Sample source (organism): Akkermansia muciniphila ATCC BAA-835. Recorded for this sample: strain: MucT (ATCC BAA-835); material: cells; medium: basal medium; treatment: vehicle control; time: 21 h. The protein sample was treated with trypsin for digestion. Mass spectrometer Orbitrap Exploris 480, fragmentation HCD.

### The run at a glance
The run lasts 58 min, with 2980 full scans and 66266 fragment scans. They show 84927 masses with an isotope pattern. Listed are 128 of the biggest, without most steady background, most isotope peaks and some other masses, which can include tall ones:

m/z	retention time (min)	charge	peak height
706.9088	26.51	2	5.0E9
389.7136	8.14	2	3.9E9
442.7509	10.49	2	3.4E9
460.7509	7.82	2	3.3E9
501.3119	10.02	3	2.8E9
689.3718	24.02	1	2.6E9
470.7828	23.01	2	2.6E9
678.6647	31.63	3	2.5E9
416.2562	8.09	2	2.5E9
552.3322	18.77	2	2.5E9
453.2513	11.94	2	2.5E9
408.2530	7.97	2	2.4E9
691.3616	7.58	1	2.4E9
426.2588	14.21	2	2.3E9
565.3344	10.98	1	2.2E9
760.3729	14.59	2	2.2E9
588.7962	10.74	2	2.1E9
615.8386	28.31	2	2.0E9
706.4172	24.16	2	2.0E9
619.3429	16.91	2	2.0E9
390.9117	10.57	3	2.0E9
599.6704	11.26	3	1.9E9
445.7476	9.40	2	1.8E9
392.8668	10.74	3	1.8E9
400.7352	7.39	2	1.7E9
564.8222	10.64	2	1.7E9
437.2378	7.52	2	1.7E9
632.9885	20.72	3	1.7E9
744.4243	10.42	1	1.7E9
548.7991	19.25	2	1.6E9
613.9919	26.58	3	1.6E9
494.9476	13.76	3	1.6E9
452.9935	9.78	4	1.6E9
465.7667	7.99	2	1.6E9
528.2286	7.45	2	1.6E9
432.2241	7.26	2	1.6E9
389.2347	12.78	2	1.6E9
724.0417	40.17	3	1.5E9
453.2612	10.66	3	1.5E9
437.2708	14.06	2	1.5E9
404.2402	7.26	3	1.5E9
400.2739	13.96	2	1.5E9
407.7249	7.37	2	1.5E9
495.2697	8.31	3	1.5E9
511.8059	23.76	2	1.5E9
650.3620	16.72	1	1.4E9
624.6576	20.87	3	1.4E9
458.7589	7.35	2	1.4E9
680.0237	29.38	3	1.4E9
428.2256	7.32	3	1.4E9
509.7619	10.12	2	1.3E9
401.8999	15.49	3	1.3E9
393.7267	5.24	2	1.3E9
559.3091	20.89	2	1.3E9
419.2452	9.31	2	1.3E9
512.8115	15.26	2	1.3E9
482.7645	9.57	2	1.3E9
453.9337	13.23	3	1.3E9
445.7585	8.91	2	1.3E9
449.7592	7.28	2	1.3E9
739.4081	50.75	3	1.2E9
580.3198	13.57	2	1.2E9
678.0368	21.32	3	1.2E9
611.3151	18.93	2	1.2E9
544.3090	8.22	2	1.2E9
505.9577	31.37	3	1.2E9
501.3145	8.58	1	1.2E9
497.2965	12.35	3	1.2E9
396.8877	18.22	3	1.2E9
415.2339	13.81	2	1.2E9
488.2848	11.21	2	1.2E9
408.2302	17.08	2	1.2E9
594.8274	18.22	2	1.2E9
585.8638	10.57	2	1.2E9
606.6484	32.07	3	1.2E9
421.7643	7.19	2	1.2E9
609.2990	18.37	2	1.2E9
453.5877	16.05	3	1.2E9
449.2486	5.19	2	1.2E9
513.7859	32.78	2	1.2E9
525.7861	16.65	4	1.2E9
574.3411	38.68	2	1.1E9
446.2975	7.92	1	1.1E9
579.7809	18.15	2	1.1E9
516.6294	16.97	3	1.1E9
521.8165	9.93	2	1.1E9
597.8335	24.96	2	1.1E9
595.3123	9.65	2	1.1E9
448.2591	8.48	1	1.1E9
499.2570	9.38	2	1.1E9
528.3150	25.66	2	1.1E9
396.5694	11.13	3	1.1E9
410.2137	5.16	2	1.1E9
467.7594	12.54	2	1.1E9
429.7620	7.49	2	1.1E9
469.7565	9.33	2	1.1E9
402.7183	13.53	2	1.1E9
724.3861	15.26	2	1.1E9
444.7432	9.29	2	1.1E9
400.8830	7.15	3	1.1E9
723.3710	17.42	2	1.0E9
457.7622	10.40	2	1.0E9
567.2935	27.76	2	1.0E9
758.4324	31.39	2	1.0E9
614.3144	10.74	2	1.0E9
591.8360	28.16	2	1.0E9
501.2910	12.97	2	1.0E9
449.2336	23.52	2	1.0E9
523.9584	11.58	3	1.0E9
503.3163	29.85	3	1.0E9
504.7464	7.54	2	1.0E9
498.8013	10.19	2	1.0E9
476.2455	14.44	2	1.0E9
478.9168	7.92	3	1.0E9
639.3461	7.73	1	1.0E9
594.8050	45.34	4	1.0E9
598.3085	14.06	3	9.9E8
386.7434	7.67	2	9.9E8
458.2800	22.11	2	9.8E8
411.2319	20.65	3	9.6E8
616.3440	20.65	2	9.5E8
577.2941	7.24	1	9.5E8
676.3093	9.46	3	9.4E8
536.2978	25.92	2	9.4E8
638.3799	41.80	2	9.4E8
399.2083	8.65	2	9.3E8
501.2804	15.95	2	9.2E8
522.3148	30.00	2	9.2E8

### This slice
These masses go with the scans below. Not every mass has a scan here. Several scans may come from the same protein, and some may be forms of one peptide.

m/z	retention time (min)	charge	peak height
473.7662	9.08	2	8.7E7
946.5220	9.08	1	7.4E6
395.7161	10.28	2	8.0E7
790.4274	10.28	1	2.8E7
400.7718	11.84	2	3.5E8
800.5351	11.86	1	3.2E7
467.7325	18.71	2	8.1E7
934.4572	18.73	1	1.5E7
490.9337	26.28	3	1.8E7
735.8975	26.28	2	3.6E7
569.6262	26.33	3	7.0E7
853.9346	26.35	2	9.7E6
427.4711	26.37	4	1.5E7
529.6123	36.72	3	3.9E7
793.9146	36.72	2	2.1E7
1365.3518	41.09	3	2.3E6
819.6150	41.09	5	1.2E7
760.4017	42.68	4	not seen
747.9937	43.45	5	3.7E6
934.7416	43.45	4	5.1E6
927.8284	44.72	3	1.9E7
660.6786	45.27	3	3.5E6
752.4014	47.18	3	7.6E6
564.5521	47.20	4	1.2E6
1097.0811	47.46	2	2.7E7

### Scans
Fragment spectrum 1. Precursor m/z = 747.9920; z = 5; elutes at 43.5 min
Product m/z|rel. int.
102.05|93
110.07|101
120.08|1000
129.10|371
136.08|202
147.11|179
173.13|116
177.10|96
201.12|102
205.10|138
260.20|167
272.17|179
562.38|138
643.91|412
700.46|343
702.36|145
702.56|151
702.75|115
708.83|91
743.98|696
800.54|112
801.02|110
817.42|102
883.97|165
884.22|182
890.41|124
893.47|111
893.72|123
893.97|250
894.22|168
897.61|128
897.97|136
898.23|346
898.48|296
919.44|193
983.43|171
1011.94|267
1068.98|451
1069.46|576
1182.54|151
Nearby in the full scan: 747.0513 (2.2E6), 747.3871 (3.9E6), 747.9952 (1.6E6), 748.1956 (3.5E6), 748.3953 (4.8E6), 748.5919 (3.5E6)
Leading candidate: FGGFGRQDVSMPHFTDGEGNLSLYLLPRTALVLK [fairly high, 90%]
Annotation: [(102.05, "Imm-E"), (110.07, "Imm-H"), (120.08, "Imm-F"), (129.10, "y(1)-H2O+"), (136.08, "Imm-Y"), (147.11, "y(1)+"), (173.13, "internal-LS-CO"), (177.10, "a(2)+"), (201.12, "internal-LS"), (205.10, "b(2)+"), (260.20, "y(2)+"), (562.38, "y(10)++"), (643.91, "y(11)++"), (700.46, "y(12)++"), (708.83, "b(13)++"), (743.98, "y(13)++"), (800.54, "y(7)+"), (890.41, "b(16)++"), (983.43, "b(18)++"), (1011.94, "b(19)++"), (1068.98, "b(20)++"), (1182.54, "b(11)+")]

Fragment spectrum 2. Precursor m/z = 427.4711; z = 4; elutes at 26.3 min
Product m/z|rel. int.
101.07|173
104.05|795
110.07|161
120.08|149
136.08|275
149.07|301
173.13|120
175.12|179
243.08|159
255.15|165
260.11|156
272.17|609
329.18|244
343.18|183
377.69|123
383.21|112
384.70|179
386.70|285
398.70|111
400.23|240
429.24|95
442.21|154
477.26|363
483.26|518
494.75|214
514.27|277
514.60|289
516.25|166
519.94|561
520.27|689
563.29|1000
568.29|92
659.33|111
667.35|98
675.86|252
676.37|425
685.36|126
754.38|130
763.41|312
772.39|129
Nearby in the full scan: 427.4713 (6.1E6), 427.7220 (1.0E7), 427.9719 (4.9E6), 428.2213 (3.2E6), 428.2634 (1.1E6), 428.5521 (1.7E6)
Leading candidate: MQPFRFHSIYQPR [medium, 70%]; else MQPFRFHSLYQPR [very low, 30%]
Annotation for the leading candidate: [(101.07, "Imm-Q"), (104.05, "Imm-M"), (110.07, "Imm-H"), (120.08, "Imm-F"), (136.08, "Imm-Y"), (175.12, "y(1)+"), (243.08, "b(2)-NH3+"), (255.15, "y(2)-NH3+"), (260.11, "b(2)+"), (272.17, "y(2)+"), (383.21, "y(3)-NH3+"), (400.23, "y(3)+"), (483.26, "y(11)+++"), (516.25, "b(8)++"), (563.29, "y(4)+"), (667.35, "y(10)-NH3++"), (675.86, "y(10)++"), (685.36, "internal-PFRFH"), (763.41, "y(6)+"), (772.39, "internal-PFRFHS")]

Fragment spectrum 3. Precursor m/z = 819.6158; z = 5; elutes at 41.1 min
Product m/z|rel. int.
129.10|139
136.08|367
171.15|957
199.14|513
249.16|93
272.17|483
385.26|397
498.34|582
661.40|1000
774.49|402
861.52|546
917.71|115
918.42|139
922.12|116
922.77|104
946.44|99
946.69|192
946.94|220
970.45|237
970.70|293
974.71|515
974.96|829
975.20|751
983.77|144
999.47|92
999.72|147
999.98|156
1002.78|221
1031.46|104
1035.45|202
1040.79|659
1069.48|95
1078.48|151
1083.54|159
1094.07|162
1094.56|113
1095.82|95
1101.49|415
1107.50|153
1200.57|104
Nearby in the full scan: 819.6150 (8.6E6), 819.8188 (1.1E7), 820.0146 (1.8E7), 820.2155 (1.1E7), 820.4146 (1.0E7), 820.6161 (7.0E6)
Leading candidate: VVLDTDNARFGGFGRQDVSMPHFTDGEGNLSLYLLPR [fairly high, 90%]
Annotation: [(136.08, "Imm-Y"), (171.15, "a(2)+"), (199.14, "b(2)+"), (272.17, "y(2)+"), (385.26, "y(3)+"), (498.34, "y(4)+"), (661.40, "y(5)+"), (774.49, "y(6)+"), (861.52, "y(7)+"), (1083.54, "b(20)++")]

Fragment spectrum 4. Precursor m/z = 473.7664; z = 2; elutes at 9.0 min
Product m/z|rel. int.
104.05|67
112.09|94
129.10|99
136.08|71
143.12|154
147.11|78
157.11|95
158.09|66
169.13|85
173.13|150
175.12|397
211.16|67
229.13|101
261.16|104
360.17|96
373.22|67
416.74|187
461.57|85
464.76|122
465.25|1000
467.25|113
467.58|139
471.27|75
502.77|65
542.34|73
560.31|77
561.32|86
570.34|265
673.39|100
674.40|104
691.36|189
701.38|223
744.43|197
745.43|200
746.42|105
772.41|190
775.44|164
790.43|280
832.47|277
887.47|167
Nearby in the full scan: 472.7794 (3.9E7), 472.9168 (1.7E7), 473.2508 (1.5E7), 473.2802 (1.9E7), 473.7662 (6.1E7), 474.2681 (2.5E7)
Leading candidate: RVGSAVMAR [high, 99%]
Annotation: [(104.05, "Imm-M"), (112.09, "Imm-R-NH3"), (157.11, "y(1)-H2O+"), (158.09, "y(1)-NH3+"), (175.12, "y(1)+"), (229.13, "y(2)-NH3+"), (360.17, "y(3)-NH3+"), (464.76, "precursor-H2O++"), (465.25, "precursor-NH3++"), (471.27, "b(5)+"), (542.34, "a(6)+"), (570.34, "b(6)+"), (691.36, "y(7)+"), (701.38, "b(7)+"), (772.41, "b(8)+"), (790.43, "y(8)+")]

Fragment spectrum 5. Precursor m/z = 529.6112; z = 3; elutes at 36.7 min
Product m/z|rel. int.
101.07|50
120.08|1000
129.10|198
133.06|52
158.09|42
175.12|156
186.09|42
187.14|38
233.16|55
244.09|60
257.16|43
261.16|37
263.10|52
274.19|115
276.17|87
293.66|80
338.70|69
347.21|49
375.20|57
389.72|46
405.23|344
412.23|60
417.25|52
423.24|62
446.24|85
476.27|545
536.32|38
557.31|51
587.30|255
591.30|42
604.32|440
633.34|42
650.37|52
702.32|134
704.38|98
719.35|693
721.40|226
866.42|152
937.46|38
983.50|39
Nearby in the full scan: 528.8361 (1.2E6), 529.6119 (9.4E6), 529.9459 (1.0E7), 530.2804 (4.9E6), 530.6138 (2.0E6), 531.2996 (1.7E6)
Leading candidate: FKFLNAFDQAMVR [high, 98%]
Annotation: [(101.07, "Imm-Q"), (120.08, "Imm-F"), (158.09, "y(1)-NH3+"), (175.12, "y(1)+"), (186.09, "internal-NA"), (233.16, "internal-FL-CO"), (244.09, "internal-DQ"), (257.16, "y(2)-NH3+"), (261.16, "internal-FL"), (263.10, "internal-FD"), (274.19, "y(2)+"), (276.17, "b(2)+"), (375.20, "internal-FLN"), (405.23, "y(3)+"), (423.24, "b(3)+"), (446.24, "internal-FLNA"), (476.27, "y(4)+"), (536.32, "b(4)+"), (587.30, "y(5)-NH3+"), (604.32, "y(5)+"), (633.34, "b(5)-NH3+"), (650.37, "b(5)+"), (702.32, "y(6)-NH3+"), (704.38, "b(6)-NH3+"), (719.35, "y(6)+"), (721.40, "b(6)+"), (866.42, "y(7)+"), (937.46, "y(8)+"), (983.50, "b(8)+")]

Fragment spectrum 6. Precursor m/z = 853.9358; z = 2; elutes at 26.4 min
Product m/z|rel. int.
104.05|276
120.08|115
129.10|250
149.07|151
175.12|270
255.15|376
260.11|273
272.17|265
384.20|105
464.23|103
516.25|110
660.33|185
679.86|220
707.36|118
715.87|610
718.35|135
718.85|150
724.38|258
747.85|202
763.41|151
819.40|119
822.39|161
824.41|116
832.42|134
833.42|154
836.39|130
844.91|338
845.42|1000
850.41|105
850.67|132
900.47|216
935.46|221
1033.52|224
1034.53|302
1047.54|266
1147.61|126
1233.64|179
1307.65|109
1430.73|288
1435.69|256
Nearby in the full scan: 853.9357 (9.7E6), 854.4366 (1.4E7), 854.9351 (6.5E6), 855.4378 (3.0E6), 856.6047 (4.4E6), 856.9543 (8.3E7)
Leading candidate: MQPFRFHSIYQPR [medium, 70%]; else MQPFRFHSLYQPR [very low, 30%]
Annotation for the leading candidate: [(104.05, "Imm-M"), (120.08, "Imm-F"), (175.12, "y(1)+"), (255.15, "y(2)-NH3+"), (260.11, "b(2)+"), (272.17, "y(2)+"), (516.25, "b(8)++"), (660.33, "b(5)+"), (715.87, "y(11)-NH3++"), (718.35, "b(11)++"), (718.85, "b(11)++ iso1"), (724.38, "y(11)++"), (763.41, "y(6)+"), (845.42, "precursor-NH3++"), (900.47, "y(7)+"), (1047.54, "y(8)+"), (1430.73, "y(11)-NH3+"), (1435.69, "b(11)+")]
Likely also present: GEGQGMLVLDKDMSAR (2+), giving y(4)+ 464.23, y(8)+ 935.46, y(9)+ 1034.53, y(10)+ 1147.61

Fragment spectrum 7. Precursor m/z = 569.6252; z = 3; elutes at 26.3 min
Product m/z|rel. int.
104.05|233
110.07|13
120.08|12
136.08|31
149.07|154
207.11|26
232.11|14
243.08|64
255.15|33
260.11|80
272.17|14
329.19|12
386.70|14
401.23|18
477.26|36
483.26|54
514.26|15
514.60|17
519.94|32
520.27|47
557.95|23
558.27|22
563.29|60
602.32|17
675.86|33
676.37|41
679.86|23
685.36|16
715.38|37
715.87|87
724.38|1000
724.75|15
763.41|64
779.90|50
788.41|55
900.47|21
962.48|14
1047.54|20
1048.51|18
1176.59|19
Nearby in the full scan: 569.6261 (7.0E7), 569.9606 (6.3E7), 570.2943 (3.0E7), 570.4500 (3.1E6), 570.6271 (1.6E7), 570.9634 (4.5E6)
Leading candidate: MQPFRFHSIYQPR [medium, 70%]; else MQPFRFHSLYQPR [very low, 30%]
Annotation for the leading candidate: [(104.05, "Imm-M"), (110.07, "Imm-H"), (120.08, "Imm-F"), (136.08, "Imm-Y"), (232.11, "a(2)+"), (243.08, "b(2)-NH3+"), (255.15, "y(2)-NH3+"), (260.11, "b(2)+"), (272.17, "y(2)+"), (401.23, "internal-PFR"), (483.26, "y(11)+++"), (563.29, "y(4)+"), (602.32, "y(9)++"), (675.86, "y(10)++"), (685.36, "internal-PFRFH"), (715.38, "y(11)-H2O++"), (715.87, "y(11)-NH3++"), (724.38, "y(11)++"), (763.41, "y(6)+"), (779.90, "y(12)-NH3++"), (788.41, "y(12)++"), (900.47, "y(7)+"), (1047.54, "y(8)+")]

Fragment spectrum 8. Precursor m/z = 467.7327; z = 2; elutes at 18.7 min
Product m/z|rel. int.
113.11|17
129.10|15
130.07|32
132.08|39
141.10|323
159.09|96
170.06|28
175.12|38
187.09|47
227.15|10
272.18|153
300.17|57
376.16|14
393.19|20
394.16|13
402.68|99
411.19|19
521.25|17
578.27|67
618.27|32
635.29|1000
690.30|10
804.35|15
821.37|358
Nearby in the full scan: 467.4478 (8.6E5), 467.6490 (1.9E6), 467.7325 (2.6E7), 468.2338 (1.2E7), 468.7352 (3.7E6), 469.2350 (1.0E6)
Leading candidate: IWGGQSMR [high, 99%]
Annotation: [(159.09, "Imm-W"), (175.12, "y(1)+"), (272.18, "a(2)+"), (300.17, "b(2)+"), (376.16, "y(3)-NH3+"), (393.19, "y(3)+"), (402.68, "y(7)-NH3++"), (411.19, "y(7)++"), (521.25, "y(4)+"), (578.27, "y(5)+"), (618.27, "y(6)-NH3+"), (635.29, "y(6)+"), (804.35, "y(7)-NH3+"), (821.37, "y(7)+")]

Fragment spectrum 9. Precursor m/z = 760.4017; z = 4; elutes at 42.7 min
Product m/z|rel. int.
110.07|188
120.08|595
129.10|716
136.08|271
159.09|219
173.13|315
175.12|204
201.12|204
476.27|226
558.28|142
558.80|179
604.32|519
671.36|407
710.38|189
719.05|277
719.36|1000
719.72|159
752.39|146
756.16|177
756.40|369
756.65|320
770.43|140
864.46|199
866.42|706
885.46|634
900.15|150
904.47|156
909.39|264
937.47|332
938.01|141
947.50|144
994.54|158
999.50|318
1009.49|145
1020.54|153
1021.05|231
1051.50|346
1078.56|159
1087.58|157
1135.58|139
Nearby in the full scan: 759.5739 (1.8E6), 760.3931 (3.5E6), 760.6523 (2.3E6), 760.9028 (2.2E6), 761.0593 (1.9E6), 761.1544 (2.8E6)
Compared with scan 5, this peptide measures about 1451.77 Da heavier. The peaks in common include that scan's y(1)+, y(4)+, y(5)+, y(6)+, y(7)+ and y(8)+.
Leading candidate: RQWSLVDNPSLRFKFLNAFDQAMVR [high, 99%]
Annotation: [(120.08, "Imm-F"), (159.09, "Imm-W"), (173.13, "internal-SL-CO"), (175.12, "y(1)+"), (201.12, "internal-SL"), (476.27, "y(4)+"), (558.28, "b(4)+"), (604.32, "y(5)+"), (671.36, "b(5)+"), (719.36, "y(6)+"), (770.43, "b(6)+"), (864.46, "b(14)++"), (866.42, "y(7)+"), (885.46, "b(7)+"), (937.47, "y(8)+"), (938.01, "b(15)++"), (994.54, "b(16)++"), (999.50, "b(8)+"), (1020.54, "y(17)++"), (1051.50, "y(9)+"), (1078.56, "b(9)-H2O+")]

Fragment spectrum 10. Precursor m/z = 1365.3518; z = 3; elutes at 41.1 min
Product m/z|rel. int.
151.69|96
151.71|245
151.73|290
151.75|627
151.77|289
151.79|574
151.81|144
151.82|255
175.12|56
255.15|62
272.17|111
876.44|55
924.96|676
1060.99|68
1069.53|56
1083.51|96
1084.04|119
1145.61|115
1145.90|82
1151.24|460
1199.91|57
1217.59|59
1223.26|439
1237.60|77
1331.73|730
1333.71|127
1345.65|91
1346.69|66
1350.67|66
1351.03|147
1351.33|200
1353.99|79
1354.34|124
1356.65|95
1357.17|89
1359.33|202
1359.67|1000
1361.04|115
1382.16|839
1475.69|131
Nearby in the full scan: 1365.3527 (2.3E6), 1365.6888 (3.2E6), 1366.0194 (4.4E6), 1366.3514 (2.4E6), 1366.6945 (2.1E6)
Leading candidate: VVLDTDNARFGGFGRQDVSMPHFTDGEGNLSLYLLPR [low, 60%]; else something else [low, 40%]
Annotation: [(175.12, "y(1)+"), (255.15, "y(2)-NH3+"), (272.17, "y(2)+"), (924.96, "b(17)++"), (1083.51, "b(20)++"), (1331.73, "y(12)+"), (1359.33, "precursor-H2O+++"), (1359.67, "precursor-NH3+++"), (1382.16, "b(25)++")]

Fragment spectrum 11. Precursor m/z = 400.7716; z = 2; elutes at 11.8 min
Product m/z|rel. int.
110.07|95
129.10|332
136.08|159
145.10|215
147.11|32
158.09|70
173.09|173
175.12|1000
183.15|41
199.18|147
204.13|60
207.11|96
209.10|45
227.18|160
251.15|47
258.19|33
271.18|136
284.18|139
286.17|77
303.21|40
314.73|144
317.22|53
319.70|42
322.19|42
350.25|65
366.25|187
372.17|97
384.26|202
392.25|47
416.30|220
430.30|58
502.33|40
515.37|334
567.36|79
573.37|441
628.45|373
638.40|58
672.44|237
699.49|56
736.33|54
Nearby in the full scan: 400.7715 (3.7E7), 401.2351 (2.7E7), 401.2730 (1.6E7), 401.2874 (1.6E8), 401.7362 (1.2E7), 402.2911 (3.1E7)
Leading candidate: TALVLKR [high, 99%]
Annotation: [(145.10, "a(2)+"), (158.09, "y(1)-NH3+"), (173.09, "b(2)+"), (175.12, "y(1)+"), (258.19, "y(4)++"), (286.17, "b(3)+"), (303.21, "y(2)+"), (314.73, "y(5)++"), (350.25, "y(6)++"), (392.25, "precursor-NH3++"), (416.30, "y(3)+"), (515.37, "y(4)+"), (628.45, "y(5)+"), (699.49, "y(6)+")]
Likely also present: YAHLIGK (2+), giving y(1)+ 147.11, y(2)+ 204.13, y(3)+ 317.22, b(3)+ 372.17, y(4)+ 430.30, y(5)+ 567.36, y(6)+ 638.40

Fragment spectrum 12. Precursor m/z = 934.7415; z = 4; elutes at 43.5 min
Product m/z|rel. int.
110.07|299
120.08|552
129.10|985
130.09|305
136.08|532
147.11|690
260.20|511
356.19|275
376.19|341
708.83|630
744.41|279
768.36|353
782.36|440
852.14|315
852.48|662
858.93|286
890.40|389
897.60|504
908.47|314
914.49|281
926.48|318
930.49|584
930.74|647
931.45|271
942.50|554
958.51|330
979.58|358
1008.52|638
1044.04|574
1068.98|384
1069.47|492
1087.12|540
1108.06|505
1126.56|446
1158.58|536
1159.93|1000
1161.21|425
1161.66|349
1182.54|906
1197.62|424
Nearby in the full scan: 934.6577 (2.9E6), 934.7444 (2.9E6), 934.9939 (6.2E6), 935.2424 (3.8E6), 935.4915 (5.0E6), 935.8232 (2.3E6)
Same neutral mass as scan 1, in a different charge state and at about the same time. The peaks in common include that scan's b(11)+, b(13)++, b(16)++, y(1)+ and y(2)+.
Leading candidate: FGGFGRQDVSMPHFTDGEGNLSLYLLPRTALVLK [fairly high, 90%]
Annotation: [(110.07, "Imm-H"), (120.08, "Imm-F"), (129.10, "y(1)-H2O+"), (130.09, "y(1)-NH3+"), (136.08, "Imm-Y"), (147.11, "y(1)+"), (260.20, "y(2)+"), (708.83, "b(13)++"), (782.36, "b(14)++"), (852.14, "y(23)+++"), (852.48, "y(23)+++ iso1"), (890.40, "b(16)++"), (897.60, "y(8)+"), (930.49, "precursor-NH3++++"), (930.74, "precursor-NH3++++ iso1"), (1087.12, "y(20)++"), (1126.56, "b(31)+++"), (1182.54, "b(11)+")]

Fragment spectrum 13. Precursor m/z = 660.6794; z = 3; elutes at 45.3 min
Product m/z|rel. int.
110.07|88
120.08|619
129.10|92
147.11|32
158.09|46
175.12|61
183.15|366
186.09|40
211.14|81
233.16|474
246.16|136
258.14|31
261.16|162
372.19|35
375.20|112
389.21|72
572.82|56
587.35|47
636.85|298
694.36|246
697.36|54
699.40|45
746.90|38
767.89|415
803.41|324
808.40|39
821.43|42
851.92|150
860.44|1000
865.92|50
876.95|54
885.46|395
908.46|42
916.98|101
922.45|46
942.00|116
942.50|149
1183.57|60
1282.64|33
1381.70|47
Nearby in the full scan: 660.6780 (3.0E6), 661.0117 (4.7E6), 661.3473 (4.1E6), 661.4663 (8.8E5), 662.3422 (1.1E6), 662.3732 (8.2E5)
Leading candidate: FLNAFDQAMVRLAQEAR [high, 99%]
Annotation: [(120.08, "Imm-F"), (158.09, "y(1)-NH3+"), (175.12, "y(1)+"), (186.09, "internal-NA"), (233.16, "a(2)+"), (246.16, "y(2)+"), (261.16, "b(2)+"), (375.20, "b(3)+"), (572.82, "y(10)++"), (636.85, "y(11)++"), (694.36, "y(12)++"), (767.89, "y(13)++"), (803.41, "b(14)++"), (851.92, "y(15)-NH3++"), (860.44, "y(15)++"), (908.46, "y(16)-NH3++"), (916.98, "y(16)++")]

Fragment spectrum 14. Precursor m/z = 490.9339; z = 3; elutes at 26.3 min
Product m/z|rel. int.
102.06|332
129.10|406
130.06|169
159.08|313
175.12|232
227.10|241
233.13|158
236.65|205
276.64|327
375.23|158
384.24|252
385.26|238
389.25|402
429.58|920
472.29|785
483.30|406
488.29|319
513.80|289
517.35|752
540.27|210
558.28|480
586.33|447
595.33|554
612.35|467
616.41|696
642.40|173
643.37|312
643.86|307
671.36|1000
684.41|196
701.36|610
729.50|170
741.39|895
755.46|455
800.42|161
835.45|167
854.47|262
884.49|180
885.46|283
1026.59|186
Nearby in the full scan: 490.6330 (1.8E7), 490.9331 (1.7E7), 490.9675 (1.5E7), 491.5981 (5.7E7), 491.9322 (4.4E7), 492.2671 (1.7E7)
Relative to scan 9, this peptide measures about 1567.80 Da lighter. Recurring here: that scan's b(4)+, b(5)+, b(7)+ and y(1)+.
Leading candidate: RQWSLVDNPSLR [high, 99%]
Annotation: [(175.12, "y(1)+"), (236.65, "y(4)++"), (375.23, "y(3)+"), (472.29, "y(4)+"), (540.27, "b(4)-H2O+"), (558.28, "b(4)+"), (586.33, "y(5)+"), (643.37, "a(5)+"), (671.36, "b(5)+"), (701.36, "y(6)+"), (800.42, "y(7)+"), (885.46, "b(7)+")]
Likely also present: RGVAVEEIVKLTR (3+), giving b(4)+ 384.24, y(3)+ 389.25, b(5)+ 483.30, y(4)+ 517.35, b(6)+ 612.35, y(5)+ 616.41, y(6)+ 729.50, b(7)+ 741.39, b(8)+ 854.47

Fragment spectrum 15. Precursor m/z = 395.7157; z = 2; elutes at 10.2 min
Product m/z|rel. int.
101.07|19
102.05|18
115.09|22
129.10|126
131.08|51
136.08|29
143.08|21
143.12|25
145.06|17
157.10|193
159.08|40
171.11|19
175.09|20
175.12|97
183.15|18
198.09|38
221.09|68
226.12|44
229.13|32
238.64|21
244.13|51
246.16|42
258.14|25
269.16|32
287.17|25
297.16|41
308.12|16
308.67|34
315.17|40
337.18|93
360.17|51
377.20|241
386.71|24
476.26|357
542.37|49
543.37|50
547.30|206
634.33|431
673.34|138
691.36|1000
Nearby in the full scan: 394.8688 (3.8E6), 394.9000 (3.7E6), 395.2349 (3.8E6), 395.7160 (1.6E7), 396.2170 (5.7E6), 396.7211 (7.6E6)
Relative to scan 4, this peptide measures about 156.10 Da lighter. Recurring here: scan 4's y(1)+ and y(7)+. Shifted by that mass: that scan's b(5)+ to 315.17 (b(4)+ here), y(8)+ to 634.33 (y(6)+ here).
Leading candidate: VGSAVMAR [high, 99%]
Annotation: [(129.10, "a(2)+"), (131.08, "internal-SA-CO"), (143.12, "internal-AV-CO"), (145.06, "internal-GS"), (157.10, "b(2)+"), (159.08, "internal-SA"), (171.11, "internal-AV"), (175.12, "y(1)+"), (226.12, "b(3)-H2O+"), (229.13, "y(2)-NH3+"), (238.64, "y(4)++"), (244.13, "b(3)+"), (246.16, "y(2)+"), (258.14, "internal-SAV"), (287.17, "a(4)+"), (297.16, "b(4)-H2O+"), (308.67, "y(6)-H2O++"), (315.17, "b(4)+"), (337.18, "y(7)-H2O++"), (360.17, "y(3)-NH3+"), (377.20, "y(3)+"), (386.71, "precursor-H2O++"), (476.26, "y(4)+"), (547.30, "y(5)+"), (634.33, "y(6)+"), (673.34, "y(7)-H2O+"), (691.36, "y(7)+")]

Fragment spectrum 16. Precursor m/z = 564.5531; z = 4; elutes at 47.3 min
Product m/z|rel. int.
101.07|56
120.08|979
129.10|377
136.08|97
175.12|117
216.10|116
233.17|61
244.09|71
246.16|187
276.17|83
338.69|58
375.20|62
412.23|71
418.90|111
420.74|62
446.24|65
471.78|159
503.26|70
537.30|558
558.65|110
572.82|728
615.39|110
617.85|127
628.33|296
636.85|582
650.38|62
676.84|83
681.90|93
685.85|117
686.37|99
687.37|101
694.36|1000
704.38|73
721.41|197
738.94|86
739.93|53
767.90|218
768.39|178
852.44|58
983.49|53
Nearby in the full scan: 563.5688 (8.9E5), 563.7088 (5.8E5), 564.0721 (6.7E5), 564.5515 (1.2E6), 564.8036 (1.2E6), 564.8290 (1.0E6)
Against scan 13, the neutral mass is about 275.17 Da heavier. Shared peaks include scan 13's y(1)+, y(2)+, y(10)++, y(11)++, y(12)++ and y(13)++. Moved by the same mass: that scan's b(3)+ to 650.38 (b(5)+ here).
Leading candidate: FKFLNAFDQAMVRLAQEAR [high, 99%]
Annotation: [(101.07, "Imm-Q"), (120.08, "Imm-F"), (175.12, "y(1)+"), (216.10, "internal-DQ-CO"), (244.09, "internal-DQ"), (246.16, "y(2)+"), (276.17, "b(2)+"), (375.20, "y(3)+"), (446.24, "internal-FLNA"), (471.78, "y(8)++"), (503.26, "y(4)+"), (537.30, "y(9)++"), (572.82, "y(10)++"), (628.33, "y(11)-NH3++"), (636.85, "y(11)++"), (650.38, "b(5)+"), (685.85, "y(12)-NH3++"), (687.37, "y(6)+"), (694.36, "y(12)++"), (704.38, "b(6)-NH3+"), (721.41, "b(6)+"), (767.90, "y(13)++"), (983.49, "b(8)+")]

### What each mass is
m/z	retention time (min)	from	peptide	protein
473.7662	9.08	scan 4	RVGSAVMAR	1,4-alpha-glucan branching enzyme (B2UML3)
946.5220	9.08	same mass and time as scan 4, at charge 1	RVGSAVMAR	1,4-alpha-glucan branching enzyme (B2UML3)
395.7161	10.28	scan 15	VGSAVMAR	1,4-alpha-glucan branching enzyme (B2UML3)
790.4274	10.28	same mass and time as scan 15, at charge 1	VGSAVMAR	1,4-alpha-glucan branching enzyme (B2UML3)
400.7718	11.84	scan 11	TALVLKR	1,4-alpha-glucan branching enzyme (B2UML3)
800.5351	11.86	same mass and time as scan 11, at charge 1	TALVLKR	1,4-alpha-glucan branching enzyme (B2UML3)
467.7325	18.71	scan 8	IWGGQSMR	Mannose-6-phosphate isomerase (B2URI5)
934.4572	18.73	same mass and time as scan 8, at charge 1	IWGGQSMR	Mannose-6-phosphate isomerase (B2URI5)
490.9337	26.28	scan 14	RQWSLVDNPSLR	1,4-alpha-glucan branching enzyme (B2UML3)
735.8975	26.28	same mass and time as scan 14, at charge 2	RQWSLVDNPSLR	1,4-alpha-glucan branching enzyme (B2UML3)
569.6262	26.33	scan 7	MQPFRFHSIYQPR (I or L uncertain)	Mannose-6-phosphate isomerase (B2URI5)
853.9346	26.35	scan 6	MQPFRFHSIYQPR (I or L uncertain)	Mannose-6-phosphate isomerase (B2URI5)
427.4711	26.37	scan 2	MQPFRFHSIYQPR (I or L uncertain)	Mannose-6-phosphate isomerase (B2URI5)
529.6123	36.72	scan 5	FKFLNAFDQAMVR	1,4-alpha-glucan branching enzyme (B2UML3)
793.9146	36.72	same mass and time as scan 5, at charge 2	FKFLNAFDQAMVR	1,4-alpha-glucan branching enzyme (B2UML3)
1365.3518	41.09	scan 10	VVLDTDNARFGGFGRQDVSMPHFTDGEGNLSLYLLPR (uncertain)	1,4-alpha-glucan branching enzyme (B2UML3), if the peptide is right
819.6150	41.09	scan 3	VVLDTDNARFGGFGRQDVSMPHFTDGEGNLSLYLLPR	1,4-alpha-glucan branching enzyme (B2UML3)
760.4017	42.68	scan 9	RQWSLVDNPSLRFKFLNAFDQAMVR	1,4-alpha-glucan branching enzyme (B2UML3)
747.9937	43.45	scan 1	FGGFGRQDVSMPHFTDGEGNLSLYLLPRTALVLK	1,4-alpha-glucan branching enzyme (B2UML3)
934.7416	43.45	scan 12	FGGFGRQDVSMPHFTDGEGNLSLYLLPRTALVLK	1,4-alpha-glucan branching enzyme (B2UML3)
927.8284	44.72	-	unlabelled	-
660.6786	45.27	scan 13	FLNAFDQAMVRLAQEAR	1,4-alpha-glucan branching enzyme (B2UML3)
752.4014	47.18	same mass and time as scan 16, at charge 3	FKFLNAFDQAMVRLAQEAR	1,4-alpha-glucan branching enzyme (B2UML3)
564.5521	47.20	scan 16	FKFLNAFDQAMVRLAQEAR	1,4-alpha-glucan branching enzyme (B2UML3)
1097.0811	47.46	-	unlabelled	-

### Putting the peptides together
- Scans 1, 3, 4, 5, 9, 11, 12, 13, 14, 15 and 16: 10 peptides of 1,4-alpha-glucan branching enzyme (Amuc_1751, B2UML3). These scans cover residues 538-568 and 621-672 of its 678 residues. Scan 10 may belong here too.
- Scans 2, 6, 7 and 8: 2 peptides of Mannose-6-phosphate isomerase (Amuc_1245, B2URI5). These scans cover residues 1-21 of its 306 residues.